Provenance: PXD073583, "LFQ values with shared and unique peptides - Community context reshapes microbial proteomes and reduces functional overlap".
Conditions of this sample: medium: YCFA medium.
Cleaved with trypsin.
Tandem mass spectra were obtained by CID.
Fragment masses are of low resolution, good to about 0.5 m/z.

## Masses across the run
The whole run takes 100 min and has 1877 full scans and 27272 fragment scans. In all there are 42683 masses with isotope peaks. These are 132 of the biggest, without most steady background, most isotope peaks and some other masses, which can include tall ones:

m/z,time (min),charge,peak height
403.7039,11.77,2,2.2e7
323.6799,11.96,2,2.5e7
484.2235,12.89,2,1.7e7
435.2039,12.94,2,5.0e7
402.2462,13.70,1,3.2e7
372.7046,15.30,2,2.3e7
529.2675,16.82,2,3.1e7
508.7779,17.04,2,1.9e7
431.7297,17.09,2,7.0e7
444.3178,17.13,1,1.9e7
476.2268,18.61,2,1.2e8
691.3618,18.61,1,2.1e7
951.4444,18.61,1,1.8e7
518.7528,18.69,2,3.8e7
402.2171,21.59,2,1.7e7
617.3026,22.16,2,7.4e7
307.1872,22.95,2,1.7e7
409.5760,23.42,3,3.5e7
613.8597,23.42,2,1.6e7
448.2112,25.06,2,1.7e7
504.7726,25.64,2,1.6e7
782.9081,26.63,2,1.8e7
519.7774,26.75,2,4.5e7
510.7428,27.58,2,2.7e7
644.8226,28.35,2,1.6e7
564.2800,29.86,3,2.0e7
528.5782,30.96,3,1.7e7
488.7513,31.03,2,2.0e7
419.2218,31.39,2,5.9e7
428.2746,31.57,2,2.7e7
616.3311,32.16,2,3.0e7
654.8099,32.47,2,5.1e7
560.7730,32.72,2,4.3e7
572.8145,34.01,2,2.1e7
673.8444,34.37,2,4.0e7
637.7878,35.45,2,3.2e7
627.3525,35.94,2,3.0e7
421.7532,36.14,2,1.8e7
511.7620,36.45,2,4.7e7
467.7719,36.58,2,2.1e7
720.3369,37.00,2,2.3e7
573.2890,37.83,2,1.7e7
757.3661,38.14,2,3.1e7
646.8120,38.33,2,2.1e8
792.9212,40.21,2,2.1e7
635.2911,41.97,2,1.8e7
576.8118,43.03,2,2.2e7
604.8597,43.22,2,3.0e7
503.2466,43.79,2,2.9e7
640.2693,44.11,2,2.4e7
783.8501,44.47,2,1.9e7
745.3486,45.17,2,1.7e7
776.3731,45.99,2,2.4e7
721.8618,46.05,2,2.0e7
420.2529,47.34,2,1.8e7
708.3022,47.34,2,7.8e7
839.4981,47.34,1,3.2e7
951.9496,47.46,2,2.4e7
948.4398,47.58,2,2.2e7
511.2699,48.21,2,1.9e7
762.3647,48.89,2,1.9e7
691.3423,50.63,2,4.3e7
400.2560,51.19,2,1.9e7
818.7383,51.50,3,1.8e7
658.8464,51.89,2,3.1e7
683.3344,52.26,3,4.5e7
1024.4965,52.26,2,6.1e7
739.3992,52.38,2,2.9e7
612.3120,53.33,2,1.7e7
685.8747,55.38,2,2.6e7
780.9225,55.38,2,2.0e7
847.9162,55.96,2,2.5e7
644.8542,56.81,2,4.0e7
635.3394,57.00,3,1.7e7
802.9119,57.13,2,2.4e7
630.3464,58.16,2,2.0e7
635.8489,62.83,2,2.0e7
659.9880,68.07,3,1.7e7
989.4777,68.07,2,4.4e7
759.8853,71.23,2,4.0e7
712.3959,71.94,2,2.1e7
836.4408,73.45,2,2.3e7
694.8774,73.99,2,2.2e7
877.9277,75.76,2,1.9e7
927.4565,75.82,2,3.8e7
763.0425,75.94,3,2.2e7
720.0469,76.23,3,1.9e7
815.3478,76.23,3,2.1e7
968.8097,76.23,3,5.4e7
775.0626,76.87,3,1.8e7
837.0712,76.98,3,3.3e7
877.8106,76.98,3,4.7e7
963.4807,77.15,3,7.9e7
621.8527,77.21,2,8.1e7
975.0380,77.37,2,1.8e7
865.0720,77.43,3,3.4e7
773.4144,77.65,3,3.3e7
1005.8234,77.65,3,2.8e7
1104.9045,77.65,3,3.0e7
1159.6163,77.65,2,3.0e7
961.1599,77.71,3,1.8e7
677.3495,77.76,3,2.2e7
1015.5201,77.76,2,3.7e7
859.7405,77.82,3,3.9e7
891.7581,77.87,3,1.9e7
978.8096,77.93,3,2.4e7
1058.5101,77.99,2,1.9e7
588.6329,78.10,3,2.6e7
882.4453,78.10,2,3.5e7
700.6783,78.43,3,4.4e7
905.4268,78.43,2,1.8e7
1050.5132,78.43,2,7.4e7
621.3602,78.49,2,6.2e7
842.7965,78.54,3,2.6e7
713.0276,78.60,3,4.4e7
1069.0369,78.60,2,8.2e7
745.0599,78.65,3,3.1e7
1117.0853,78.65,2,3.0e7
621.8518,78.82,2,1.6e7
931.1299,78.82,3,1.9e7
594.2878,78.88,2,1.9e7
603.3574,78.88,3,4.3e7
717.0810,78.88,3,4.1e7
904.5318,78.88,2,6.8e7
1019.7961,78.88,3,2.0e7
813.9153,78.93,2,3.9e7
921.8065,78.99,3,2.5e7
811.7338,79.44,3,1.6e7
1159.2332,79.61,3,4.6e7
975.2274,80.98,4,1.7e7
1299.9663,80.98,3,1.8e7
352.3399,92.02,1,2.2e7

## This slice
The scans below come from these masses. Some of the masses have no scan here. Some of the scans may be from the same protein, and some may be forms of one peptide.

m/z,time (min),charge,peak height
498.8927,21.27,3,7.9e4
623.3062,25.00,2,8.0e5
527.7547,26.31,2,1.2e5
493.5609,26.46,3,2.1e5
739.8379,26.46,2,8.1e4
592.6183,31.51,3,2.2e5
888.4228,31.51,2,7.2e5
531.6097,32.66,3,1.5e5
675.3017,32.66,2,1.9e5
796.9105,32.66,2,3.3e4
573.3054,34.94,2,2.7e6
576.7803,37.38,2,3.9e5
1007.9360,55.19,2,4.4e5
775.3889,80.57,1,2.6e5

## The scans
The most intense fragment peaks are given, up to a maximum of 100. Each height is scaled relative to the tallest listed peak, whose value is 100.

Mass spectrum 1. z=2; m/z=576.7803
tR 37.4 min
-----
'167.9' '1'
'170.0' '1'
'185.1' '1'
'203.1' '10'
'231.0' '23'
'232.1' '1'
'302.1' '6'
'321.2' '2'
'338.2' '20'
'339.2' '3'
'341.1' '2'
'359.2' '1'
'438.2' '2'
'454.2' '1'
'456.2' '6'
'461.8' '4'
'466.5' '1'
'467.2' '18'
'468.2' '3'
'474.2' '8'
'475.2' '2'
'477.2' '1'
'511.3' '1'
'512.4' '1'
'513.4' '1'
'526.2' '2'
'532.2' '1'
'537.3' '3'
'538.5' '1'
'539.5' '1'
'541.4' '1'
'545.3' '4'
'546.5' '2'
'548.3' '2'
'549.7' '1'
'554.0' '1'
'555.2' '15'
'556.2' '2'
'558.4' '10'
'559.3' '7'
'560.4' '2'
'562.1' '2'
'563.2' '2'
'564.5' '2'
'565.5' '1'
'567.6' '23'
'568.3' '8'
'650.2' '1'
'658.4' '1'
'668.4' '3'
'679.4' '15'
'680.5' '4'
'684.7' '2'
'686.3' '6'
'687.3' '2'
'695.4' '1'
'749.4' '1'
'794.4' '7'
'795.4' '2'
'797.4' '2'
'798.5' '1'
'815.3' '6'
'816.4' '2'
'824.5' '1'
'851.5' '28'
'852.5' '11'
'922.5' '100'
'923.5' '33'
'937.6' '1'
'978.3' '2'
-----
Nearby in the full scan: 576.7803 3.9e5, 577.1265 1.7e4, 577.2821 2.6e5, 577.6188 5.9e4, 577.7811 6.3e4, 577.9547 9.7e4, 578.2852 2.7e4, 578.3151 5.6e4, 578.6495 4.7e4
What it could be:
1) TEAGDVIEYR (prob. 0.99)
Matched peaks: y2 at 338.2 | y3 at 467.2 | y5 at 679.4 | y6 at 794.4 | y7 at 851.5 | y8 at 922.5 | y8^2+ at 461.8 | b2 at 231.0 | b3 at 302.1 | b5 at 474.2 | b7 at 686.3 | b8 at 815.3 | b9 at 978.3 | y2-NH3 at 321.2 | b5-H2O at 456.2 | b6-H2O at 555.2 | b7-H2O at 668.4 | a2 at 203.1 | a6 at 545.3 | parent-H2O^2+ at 567.6 | y3 iso1 at 468.2 | b5 iso1 at 475.2 | b6-H2O iso1 at 556.2 | y5 iso1 at 680.5 | b7 iso1 at 687.3 | y6 iso1 at 795.4 | b8 iso1 at 816.4 | y7 iso1 at 852.5 | y8 iso1 at 923.5

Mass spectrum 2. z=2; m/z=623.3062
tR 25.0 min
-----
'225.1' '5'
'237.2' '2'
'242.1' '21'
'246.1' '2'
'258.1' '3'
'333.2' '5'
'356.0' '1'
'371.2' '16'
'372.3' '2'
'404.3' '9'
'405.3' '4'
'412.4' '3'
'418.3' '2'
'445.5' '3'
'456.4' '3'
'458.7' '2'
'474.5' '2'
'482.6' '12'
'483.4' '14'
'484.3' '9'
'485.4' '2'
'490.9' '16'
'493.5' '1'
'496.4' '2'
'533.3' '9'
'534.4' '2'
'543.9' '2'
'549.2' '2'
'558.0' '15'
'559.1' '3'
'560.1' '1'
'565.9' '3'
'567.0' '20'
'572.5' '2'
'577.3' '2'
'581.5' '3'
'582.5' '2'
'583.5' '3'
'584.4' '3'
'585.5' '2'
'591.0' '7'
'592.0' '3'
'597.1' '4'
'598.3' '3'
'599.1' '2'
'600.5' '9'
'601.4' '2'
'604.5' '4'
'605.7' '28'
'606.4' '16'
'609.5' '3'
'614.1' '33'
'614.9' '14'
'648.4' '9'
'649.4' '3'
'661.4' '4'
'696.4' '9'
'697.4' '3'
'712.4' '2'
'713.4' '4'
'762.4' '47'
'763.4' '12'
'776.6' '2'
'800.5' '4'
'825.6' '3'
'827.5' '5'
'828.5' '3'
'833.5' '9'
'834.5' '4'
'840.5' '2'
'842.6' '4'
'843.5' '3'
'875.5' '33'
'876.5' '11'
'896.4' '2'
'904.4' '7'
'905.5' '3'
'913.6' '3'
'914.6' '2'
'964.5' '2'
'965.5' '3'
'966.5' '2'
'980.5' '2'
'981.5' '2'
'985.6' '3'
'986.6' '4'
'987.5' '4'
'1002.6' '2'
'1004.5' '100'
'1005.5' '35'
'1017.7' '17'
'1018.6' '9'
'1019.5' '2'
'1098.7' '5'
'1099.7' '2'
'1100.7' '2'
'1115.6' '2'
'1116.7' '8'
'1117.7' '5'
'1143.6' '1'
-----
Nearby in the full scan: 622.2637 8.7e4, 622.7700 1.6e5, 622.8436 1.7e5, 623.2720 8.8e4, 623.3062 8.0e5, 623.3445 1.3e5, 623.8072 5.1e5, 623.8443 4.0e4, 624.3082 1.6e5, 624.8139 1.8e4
What it could be:
1) IQEINDEASAR (prob. 0.99)
Matched peaks: y2 at 246.1 | y3 at 333.2 | y4 at 404.3 | y5 at 533.3 | y6 at 648.4 | y7 at 762.4 | y8 at 875.5 | y9 at 1004.5 | y10^2+ at 567.0 | b2 at 242.1 | b3 at 371.2 | b4 at 484.3 | b6 at 713.4 | b7 at 842.6 | b8 at 913.6 | y9-NH3 at 987.5 | y10-NH3 at 1115.6 | y10-H2O^2+ at 558.0 | b2-NH3 at 225.1 | b6-NH3 at 696.4 | a4 at 456.4 | parent-H2O^2+ at 614.1 | b3 iso1 at 372.3 | b4 iso1 at 485.4 | y5 iso1 at 534.4 | y6 iso1 at 649.4 | b6-NH3 iso1 at 697.4 | y7 iso1 at 763.4 | y8 iso1 at 876.5 | b8 iso1 at 914.6 | y9 iso1 at 1005.5

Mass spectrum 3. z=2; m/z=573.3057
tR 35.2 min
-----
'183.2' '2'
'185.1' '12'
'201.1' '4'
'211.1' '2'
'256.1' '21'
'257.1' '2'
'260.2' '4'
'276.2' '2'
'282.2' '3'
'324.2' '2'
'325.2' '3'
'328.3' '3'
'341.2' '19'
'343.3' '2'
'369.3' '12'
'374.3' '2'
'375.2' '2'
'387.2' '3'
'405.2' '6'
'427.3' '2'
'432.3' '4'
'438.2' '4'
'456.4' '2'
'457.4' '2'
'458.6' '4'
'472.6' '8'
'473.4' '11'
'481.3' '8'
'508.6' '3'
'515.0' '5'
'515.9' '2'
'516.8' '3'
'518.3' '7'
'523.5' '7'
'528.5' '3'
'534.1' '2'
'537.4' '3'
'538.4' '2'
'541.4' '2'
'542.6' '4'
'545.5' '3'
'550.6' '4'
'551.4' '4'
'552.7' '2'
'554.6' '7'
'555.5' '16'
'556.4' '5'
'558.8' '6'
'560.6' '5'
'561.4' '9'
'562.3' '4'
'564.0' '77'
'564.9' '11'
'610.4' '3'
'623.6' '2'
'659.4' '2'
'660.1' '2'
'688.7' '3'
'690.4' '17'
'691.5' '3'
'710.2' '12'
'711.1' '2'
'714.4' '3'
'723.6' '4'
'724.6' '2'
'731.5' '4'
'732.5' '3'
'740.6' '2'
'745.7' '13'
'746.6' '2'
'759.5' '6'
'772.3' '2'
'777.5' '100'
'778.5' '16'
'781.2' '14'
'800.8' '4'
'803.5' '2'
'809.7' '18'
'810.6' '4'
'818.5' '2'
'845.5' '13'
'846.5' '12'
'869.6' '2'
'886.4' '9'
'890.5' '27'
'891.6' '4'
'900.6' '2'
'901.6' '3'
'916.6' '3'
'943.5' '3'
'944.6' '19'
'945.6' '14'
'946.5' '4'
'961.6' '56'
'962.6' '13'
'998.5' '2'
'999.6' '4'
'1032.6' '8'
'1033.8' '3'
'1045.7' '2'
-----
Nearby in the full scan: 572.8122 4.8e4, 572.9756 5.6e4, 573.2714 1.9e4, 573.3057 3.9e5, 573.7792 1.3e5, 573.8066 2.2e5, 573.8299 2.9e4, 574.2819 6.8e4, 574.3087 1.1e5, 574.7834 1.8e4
What it could be:
1) IAAISEEGDLK (prob. 0.99)
Matched peaks: y2 at 260.2 | y4 at 432.3 | y5 at 561.4 | y6 at 690.4 | y7 at 777.5 | y8 at 890.5 | y9 at 961.6 | y9^2+ at 481.3 | y10 at 1032.6 | b2 at 185.1 | b3 at 256.1 | b4 at 369.3 | b5 at 456.4 | b7 at 714.4 | b9 at 886.4 | b10 at 999.6 | y7-H2O at 759.5 | y9-H2O at 943.5 | a4 at 341.2 | parent-H2O^2+ at 564.0 | y5 iso1 at 562.3 | y6 iso1 at 691.5 | y7 iso1 at 778.5 | y8 iso1 at 891.6 | y9 iso1 at 962.6

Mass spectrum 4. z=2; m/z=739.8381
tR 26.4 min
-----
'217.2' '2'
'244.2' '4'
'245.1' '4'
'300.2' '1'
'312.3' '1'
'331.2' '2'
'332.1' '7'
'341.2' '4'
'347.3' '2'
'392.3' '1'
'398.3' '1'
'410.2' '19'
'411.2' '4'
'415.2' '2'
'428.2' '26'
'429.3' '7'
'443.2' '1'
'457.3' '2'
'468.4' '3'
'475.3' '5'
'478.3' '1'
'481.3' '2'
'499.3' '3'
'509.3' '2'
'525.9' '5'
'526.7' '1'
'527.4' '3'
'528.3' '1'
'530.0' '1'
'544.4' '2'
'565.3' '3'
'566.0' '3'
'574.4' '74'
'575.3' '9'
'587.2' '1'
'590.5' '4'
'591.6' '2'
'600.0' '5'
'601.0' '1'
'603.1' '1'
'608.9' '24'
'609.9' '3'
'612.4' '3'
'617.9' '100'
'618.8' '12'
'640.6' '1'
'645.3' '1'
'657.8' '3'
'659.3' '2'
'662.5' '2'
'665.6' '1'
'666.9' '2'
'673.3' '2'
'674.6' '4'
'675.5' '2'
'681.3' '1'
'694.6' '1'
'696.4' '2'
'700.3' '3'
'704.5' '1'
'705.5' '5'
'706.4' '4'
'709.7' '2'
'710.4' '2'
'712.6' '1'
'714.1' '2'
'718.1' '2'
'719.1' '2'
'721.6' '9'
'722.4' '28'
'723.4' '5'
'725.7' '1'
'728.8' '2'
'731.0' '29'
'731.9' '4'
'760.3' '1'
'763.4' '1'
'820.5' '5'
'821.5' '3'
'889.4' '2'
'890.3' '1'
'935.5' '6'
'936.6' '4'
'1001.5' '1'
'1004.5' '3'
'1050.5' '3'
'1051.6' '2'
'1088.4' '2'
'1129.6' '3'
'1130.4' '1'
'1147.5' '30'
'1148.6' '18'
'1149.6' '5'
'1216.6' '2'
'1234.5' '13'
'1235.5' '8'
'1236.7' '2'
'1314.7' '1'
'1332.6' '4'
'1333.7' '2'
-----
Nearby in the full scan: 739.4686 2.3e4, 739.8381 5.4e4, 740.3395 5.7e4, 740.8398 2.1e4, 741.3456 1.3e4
What it could be:
1) MLSPDDDDDKTVK (prob. 0.99)
Matched peaks: y4 at 475.3 | y5 at 590.5 | y6 at 705.5 | y7 at 820.5 | y8 at 935.5 | y8^2+ at 468.4 | y9 at 1050.5 | y9^2+ at 525.9 | y10 at 1147.5 | y10^2+ at 574.4 | y11 at 1234.5 | y11^2+ at 617.9 | y12^2+ at 674.6 | b2 at 245.1 | b3 at 332.1 | b6 at 659.3 | b9 at 1004.5 | b12 at 1332.6 | y10-H2O at 1129.6 | y11-H2O^2+ or b11-NH3^2+ at 608.9 | parent-H2O^2+ at 731.0 | y5 iso1 at 591.6 | y7 iso1 at 821.5 | y8 iso1 at 936.6 | y9 iso1 at 1051.6 | y10-H2O iso1 at 1130.4 | y10 iso1 at 1148.6 | y11 iso1 at 1235.5 | b12 iso1 at 1333.7

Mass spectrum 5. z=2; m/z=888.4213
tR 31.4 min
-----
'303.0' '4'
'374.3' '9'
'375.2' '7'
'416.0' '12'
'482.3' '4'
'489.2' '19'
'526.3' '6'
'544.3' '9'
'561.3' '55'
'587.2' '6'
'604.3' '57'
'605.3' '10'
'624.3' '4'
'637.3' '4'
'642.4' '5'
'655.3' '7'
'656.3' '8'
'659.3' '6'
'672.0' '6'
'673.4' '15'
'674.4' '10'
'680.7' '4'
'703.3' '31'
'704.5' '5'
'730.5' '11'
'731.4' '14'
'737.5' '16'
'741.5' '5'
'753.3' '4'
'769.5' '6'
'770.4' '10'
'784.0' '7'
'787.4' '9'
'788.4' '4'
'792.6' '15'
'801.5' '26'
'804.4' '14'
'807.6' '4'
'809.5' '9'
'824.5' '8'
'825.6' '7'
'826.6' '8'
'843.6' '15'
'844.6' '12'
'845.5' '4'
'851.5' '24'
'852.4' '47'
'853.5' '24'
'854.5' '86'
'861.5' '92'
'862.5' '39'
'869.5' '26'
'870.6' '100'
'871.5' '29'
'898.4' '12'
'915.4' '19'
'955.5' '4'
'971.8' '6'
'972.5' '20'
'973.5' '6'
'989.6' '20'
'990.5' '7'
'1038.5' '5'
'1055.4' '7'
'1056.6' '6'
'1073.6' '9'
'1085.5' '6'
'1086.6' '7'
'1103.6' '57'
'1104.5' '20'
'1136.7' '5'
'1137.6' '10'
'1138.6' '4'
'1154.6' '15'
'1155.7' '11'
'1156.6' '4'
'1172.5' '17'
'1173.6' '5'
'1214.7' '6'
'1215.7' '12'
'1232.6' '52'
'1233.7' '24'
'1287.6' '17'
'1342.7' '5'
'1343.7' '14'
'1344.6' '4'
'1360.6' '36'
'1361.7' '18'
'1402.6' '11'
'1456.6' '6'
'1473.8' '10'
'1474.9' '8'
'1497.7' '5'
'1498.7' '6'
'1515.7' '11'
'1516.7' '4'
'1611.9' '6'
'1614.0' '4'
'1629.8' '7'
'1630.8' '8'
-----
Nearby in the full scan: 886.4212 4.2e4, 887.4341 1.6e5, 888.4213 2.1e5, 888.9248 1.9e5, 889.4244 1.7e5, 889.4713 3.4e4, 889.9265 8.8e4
What it could be:
1) SSQLQENQGTVDDLNK (prob. 0.99)
Matched peaks: y3 at 374.3 | y4 at 489.2 | y5 at 604.3 | y6 at 703.3 | y7 at 804.4 | y8 at 861.5 | y9 at 989.6 | y10 at 1103.6 | y11 at 1232.6 | y12 at 1360.6 | y13 at 1473.8 | y13^2+ at 737.5 | y14^2+ at 801.5 | b3 at 303.0 | b5 at 544.3 | b6 at 673.4 | b8 at 915.4 | b9 at 972.5 | b10 at 1073.6 | b11 at 1172.5 | b12 at 1287.6 | b13 at 1402.6 | b14 at 1515.7 | b15 at 1629.8 | y5-NH3 at 587.2 | y10-H2O at 1085.5 | y12-H2O at 1342.7 | y13-NH3 at 1456.6 | b5-H2O at 526.3 | b6-H2O at 655.3 | b6-NH3 at 656.3 | b7-H2O at 769.5 | b7-NH3 at 770.4 | b8-NH3 at 898.4 | b9-NH3 at 955.5 | b10-H2O at 1055.4 | b11-H2O at 1154.6 | b14-H2O at 1497.7 | b14-NH3 at 1498.7 | b15-H2O at 1611.9 | b7 or y7-NH3 at 787.4 | y5 iso1 at 605.3 | y6 iso1 at 704.5 | y8 iso1 at 862.5 | b9 iso1 at 973.5 | y9 iso1 at 990.5 | y10 iso1 at 1104.5 | b11-H2O iso1 at 1155.7 | b11 iso1 at 1173.6 | y11 iso1 at 1233.7 | y12 iso1 at 1361.7 | y13 iso1 at 1474.9 | b14 iso1 at 1516.7 | b15 iso1 at 1630.8

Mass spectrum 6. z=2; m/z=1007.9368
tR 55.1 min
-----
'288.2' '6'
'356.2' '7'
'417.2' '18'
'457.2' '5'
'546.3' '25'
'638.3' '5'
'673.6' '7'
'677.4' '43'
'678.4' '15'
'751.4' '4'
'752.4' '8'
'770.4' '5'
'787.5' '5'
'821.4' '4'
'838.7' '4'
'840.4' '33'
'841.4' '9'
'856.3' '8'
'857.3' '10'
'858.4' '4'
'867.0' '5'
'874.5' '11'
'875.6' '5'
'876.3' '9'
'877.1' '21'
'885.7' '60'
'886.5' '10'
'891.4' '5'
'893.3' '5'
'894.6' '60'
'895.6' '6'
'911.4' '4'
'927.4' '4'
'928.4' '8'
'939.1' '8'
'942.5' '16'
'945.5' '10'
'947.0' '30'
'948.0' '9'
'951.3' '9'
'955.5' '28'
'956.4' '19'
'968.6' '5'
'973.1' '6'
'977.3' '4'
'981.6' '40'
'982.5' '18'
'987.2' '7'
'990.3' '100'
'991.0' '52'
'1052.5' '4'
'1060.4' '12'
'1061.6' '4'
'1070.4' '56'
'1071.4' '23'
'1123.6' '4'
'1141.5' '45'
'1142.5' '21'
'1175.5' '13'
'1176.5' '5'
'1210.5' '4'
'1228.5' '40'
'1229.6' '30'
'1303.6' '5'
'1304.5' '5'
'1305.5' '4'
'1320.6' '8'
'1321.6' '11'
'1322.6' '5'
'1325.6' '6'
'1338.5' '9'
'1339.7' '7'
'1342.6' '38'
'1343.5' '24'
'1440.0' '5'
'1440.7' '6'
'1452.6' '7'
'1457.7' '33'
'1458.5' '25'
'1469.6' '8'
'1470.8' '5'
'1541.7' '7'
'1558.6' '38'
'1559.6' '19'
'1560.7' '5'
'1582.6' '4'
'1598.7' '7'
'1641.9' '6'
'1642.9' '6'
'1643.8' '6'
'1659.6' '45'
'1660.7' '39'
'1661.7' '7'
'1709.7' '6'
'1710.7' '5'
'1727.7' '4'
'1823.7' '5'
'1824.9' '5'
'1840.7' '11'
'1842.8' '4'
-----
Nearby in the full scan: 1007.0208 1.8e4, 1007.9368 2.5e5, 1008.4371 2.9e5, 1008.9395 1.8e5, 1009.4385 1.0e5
What it could be:
1) NLQTTDNSADDYMEELR (prob. 0.99)
Matched peaks: y2 at 288.2 | y3 at 417.2 | y4 at 546.3 | y5 at 677.4 | y6 at 840.4 | y7 at 955.5 | y8 at 1070.4 | y9 at 1141.5 | y10 at 1228.5 | y11 at 1342.6 | y12 at 1457.7 | y13 at 1558.6 | y14 at 1659.6 | y15^2+ at 894.6 | y16^2+ at 951.3 | b3 at 356.2 | b4 at 457.2 | b7 at 787.5 | b8 at 874.5 | b9 at 945.5 | b10 at 1060.4 | b11 at 1175.5 | b12 at 1338.5 | b13 at 1469.6 | b14 at 1598.7 | b15 at 1727.7 | b16 at 1840.7 | y8-H2O at 1052.5 | y9-H2O at 1123.6 | y10-H2O at 1210.5 | y11-NH3 at 1325.6 | b7-NH3 at 770.4 | b8-H2O at 856.3 | b8-NH3 at 857.3 | b9-H2O at 927.4 | b9-NH3 at 928.4 | b12-H2O at 1320.6 | b12-NH3 at 1321.6 | b13-NH3 at 1452.6 | b15-H2O at 1709.7 | b16-NH3 at 1823.7 | y5 iso1 at 678.4 | y6 iso1 at 841.4 | b8-NH3 iso1 at 858.4 | b8 iso1 at 875.6 | y7 iso1 at 956.4 | b10 iso1 at 1061.6 | y8 iso1 at 1071.4 | y9 iso1 at 1142.5 | b11 iso1 at 1176.5 | y10 iso1 at 1229.6 | b12-NH3 iso1 at 1322.6 | b12 iso1 at 1339.7 | y11 iso1 at 1343.5 | y12 iso1 at 1458.5 | y13 iso1 at 1559.6 | y14 iso1 at 1660.7 | b16-NH3 iso1 at 1824.9

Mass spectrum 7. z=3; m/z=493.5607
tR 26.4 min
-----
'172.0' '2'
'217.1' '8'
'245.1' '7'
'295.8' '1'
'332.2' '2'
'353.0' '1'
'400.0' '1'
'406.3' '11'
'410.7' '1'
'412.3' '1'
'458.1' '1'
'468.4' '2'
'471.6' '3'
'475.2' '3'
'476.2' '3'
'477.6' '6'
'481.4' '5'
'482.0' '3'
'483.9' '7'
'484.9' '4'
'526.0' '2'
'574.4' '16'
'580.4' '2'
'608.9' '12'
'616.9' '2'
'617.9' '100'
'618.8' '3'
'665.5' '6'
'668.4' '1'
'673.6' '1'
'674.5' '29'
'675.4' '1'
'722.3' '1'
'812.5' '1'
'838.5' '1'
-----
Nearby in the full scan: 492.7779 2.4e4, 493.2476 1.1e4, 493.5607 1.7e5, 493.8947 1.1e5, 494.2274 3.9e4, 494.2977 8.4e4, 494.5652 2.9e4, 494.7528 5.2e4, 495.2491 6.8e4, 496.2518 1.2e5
The same neutral mass as scan 4, at another charge and at about the same time. Recurring here: scan 4's b2, y4, y8^2+, y10^2+, y11^2+ and y12^2+.
What it could be:
1) MLSPDDDDDKTVK (prob. 0.99)
Matched peaks: y4 at 475.2 | y8^2+ at 468.4 | y10^2+ at 574.4 | y11^2+ at 617.9 | y12^2+ at 674.5 | b2 at 245.1 | y11-H2O^3+ at 406.3 | y12-H2O^2+ at 665.5 | a2 at 217.1

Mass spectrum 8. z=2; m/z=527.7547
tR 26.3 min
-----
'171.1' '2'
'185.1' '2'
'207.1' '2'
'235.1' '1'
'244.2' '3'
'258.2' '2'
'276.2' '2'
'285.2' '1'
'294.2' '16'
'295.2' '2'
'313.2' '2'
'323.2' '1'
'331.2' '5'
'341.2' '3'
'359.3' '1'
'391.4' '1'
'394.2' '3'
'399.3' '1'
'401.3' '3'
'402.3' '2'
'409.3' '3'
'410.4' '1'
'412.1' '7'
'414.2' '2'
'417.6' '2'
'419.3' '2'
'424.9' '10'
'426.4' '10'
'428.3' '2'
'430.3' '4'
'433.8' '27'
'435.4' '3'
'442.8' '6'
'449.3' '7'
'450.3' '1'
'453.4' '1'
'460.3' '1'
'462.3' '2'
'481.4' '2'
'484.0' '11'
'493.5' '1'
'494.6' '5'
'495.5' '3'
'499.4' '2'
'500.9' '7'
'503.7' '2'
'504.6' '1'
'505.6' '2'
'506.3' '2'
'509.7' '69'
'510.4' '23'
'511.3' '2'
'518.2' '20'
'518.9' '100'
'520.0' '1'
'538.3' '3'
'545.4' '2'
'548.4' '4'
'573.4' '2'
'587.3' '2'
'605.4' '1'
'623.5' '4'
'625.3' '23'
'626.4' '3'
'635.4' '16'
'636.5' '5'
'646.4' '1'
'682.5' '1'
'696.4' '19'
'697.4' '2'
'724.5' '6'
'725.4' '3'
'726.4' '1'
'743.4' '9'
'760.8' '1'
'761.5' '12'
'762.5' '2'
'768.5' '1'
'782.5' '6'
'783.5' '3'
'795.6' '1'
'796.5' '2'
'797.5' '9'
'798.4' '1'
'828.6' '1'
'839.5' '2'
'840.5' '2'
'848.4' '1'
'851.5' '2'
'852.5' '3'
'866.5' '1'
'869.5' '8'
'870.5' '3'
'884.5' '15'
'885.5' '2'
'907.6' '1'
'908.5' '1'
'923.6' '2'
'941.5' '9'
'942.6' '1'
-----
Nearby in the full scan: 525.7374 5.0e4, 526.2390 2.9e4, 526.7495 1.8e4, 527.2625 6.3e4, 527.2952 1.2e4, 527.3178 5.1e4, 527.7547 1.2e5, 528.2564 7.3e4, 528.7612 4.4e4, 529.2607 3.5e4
What it could be:
1) LGSTASEDFK (prob. 0.99)
Matched peaks: y2 at 294.2 | y3 at 409.3 | y4 at 538.3 | y5 at 625.3 | y5^2+ at 313.2 | y6 at 696.4 | y7 at 797.5 | y8 at 884.5 | y8^2+ at 442.8 | y9 at 941.5 | b3 at 258.2 | b5 at 430.3 | b8 at 761.5 | y8-H2O^2+ at 433.8 | b4-H2O at 341.2 | b6-H2O at 499.4 | b8-H2O at 743.4 | a4 at 331.2 | parent-H2O^2+ at 518.9 | y5 iso1 at 626.4 | y6 iso1 at 697.4 | b8 iso1 at 762.5 | y7 iso1 at 798.4 | y8 iso1 at 885.5 | y9 iso1 at 942.6

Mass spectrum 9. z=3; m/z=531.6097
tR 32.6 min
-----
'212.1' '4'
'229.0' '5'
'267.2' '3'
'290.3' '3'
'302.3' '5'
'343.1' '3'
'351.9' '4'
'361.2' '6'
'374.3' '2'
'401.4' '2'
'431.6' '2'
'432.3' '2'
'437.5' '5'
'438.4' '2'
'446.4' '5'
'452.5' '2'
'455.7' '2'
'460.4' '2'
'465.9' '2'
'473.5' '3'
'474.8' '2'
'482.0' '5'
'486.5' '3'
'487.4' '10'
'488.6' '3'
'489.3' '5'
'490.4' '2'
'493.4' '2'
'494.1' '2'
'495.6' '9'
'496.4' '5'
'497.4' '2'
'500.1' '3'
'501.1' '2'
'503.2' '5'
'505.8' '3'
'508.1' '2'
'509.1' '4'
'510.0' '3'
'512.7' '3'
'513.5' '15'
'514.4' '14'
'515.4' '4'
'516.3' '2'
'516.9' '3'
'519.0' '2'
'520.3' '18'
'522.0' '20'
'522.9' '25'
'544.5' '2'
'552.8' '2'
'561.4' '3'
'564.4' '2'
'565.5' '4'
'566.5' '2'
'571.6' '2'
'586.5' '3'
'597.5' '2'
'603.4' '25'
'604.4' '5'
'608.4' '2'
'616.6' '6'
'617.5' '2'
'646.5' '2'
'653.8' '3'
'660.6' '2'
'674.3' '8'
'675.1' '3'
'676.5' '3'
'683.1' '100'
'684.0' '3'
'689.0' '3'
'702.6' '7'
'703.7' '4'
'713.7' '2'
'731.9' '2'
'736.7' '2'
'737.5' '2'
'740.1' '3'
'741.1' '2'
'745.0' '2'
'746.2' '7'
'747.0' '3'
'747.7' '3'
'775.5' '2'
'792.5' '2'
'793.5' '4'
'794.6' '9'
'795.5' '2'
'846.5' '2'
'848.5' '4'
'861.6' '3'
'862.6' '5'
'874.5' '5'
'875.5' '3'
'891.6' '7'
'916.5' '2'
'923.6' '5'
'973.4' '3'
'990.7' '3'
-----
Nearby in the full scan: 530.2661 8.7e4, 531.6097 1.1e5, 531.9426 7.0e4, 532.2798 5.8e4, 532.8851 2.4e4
What it could be:
1) NNPTHLDVVNQSVR (prob. 0.99)
Matched peaks: y3 at 361.2 | y4 at 489.3 | y5 at 603.4 | y6 at 702.6 | y12^2+ at 683.1 | b5 at 564.4 | b7 at 792.5 | b8 at 891.6 | b9 at 990.7 | b9^2+ at 495.6 | y12-H2O^2+ or y12-NH3^2+ at 674.3 | y4 iso1 at 490.4 | y5 iso1 at 604.4 | y6 iso1 at 703.7

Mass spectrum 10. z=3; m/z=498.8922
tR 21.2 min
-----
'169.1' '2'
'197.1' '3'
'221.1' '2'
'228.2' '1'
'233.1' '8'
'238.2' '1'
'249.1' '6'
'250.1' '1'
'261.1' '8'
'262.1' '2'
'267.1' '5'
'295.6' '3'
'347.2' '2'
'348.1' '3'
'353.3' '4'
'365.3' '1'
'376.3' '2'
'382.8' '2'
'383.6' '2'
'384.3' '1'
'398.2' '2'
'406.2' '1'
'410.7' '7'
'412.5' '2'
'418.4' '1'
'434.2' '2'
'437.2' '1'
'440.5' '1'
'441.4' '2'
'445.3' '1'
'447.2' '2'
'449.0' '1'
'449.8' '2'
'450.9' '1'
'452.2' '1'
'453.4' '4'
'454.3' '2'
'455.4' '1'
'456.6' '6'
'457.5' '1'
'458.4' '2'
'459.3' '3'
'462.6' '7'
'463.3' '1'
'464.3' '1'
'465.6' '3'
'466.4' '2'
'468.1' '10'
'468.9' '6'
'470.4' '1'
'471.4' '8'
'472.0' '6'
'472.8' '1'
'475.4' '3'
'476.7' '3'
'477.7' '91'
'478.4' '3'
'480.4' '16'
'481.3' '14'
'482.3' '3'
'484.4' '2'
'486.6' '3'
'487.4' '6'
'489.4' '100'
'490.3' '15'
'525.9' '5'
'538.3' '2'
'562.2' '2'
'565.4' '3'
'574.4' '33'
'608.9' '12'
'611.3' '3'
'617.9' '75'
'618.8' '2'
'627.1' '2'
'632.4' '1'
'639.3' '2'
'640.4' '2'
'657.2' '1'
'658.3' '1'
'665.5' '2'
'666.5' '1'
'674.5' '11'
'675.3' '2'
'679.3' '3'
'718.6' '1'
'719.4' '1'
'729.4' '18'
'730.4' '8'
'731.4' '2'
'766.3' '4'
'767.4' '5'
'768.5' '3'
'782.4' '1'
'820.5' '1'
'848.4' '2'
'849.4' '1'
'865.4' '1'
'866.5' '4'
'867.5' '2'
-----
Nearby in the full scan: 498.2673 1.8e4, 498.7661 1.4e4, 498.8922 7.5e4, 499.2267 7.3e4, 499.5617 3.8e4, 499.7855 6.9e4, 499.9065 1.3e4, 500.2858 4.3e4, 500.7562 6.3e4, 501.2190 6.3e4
Against scan 4, this peptide measures about 15.99 Da heavier. Shared peaks include scan 4's y4, y8^2+, y9^2+, y10^2+, y11^2+ and y12^2+. Shifted by that mass: that scan's b2 to 261.1, b3 to 348.1.
What it could be:
1) M(ox)LSPDDDDDKTVK (prob. 0.99)
Matched peaks: y4 at 475.4 | y6^2+ at 353.3 | y7^2+ at 410.7 | y8^2+ at 468.1 | y9^2+ at 525.9 | y10^2+ at 574.4 | y11^2+ at 617.9 | y12^2+ at 674.5 | b2 at 261.1 | b3 at 348.1 | y11-H2O^2+ at 608.9 | a2 at 233.1

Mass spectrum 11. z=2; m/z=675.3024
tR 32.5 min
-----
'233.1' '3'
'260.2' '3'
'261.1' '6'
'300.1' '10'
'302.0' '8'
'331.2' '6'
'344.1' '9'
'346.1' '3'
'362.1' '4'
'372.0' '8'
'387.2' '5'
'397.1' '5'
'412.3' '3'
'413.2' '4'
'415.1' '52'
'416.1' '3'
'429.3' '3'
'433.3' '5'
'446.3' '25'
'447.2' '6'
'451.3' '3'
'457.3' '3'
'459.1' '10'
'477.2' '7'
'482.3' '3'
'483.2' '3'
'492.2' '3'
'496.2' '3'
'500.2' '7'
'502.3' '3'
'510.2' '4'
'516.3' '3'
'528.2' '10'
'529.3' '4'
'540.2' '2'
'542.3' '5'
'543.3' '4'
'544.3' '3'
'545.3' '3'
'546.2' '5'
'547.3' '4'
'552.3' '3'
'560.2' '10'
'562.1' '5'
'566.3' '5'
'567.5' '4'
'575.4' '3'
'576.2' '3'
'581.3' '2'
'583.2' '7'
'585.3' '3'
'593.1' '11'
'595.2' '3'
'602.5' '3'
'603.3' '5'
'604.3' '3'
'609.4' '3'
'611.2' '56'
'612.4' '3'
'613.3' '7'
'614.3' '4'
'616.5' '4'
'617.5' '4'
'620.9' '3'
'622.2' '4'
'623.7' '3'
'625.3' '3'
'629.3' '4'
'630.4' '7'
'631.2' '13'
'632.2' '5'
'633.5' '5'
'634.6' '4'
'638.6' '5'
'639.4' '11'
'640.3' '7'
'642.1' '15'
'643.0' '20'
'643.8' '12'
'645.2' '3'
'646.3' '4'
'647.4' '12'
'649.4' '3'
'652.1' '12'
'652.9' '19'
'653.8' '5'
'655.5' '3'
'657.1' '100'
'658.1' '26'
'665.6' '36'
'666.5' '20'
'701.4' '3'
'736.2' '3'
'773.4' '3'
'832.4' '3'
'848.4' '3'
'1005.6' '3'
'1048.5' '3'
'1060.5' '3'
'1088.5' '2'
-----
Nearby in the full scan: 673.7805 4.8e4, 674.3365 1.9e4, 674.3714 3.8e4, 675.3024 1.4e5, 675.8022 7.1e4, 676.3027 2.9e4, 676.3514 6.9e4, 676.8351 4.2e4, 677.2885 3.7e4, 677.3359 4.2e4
What it could be: not identified

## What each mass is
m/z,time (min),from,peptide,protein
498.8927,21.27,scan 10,M(ox)LSPDDDDDKTVK,TolA-binding protein (A0A1M5ZU29)
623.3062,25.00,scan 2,IQEINDEASAR,TolA-binding protein (A0A1M5ZU29)
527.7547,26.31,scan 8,LGSTASEDFK,TolA-binding protein (A0A1M5ZU29)
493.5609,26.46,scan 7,MLSPDDDDDKTVK,TolA-binding protein (A0A1M5ZU29)
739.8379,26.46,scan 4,MLSPDDDDDKTVK,TolA-binding protein (A0A1M5ZU29)
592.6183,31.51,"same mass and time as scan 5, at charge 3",SSQLQENQGTVDDLNK,TolA-binding protein (A0A1M5ZU29)
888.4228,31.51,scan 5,SSQLQENQGTVDDLNK,TolA-binding protein (A0A1M5ZU29)
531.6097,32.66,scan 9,NNPTHLDVVNQSVR,TolA-binding protein (A0A1M5ZU29)
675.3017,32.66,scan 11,not assigned,-
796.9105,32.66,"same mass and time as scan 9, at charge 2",NNPTHLDVVNQSVR,TolA-binding protein (A0A1M5ZU29)
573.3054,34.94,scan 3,IAAISEEGDLK,TolA-binding protein (A0A1M5ZU29)
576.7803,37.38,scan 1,TEAGDVIEYR,TolA-binding protein (A0A1M5ZU29)
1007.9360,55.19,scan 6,NLQTTDNSADDYMEELR,TolA-binding protein (A0A1M5ZU29)
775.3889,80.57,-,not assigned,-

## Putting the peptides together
- Scans 1, 2, 3, 4, 5, 6, 7, 8, 9 and 10: 8 peptides of TolA-binding protein (SAMN02745229_02673, A0A1M5ZU29, Butyrivibrio fibrisolvens). These scans cover residues 95-125, 203-215, 218-227, 271-308 and 362-371 of its 471 residues.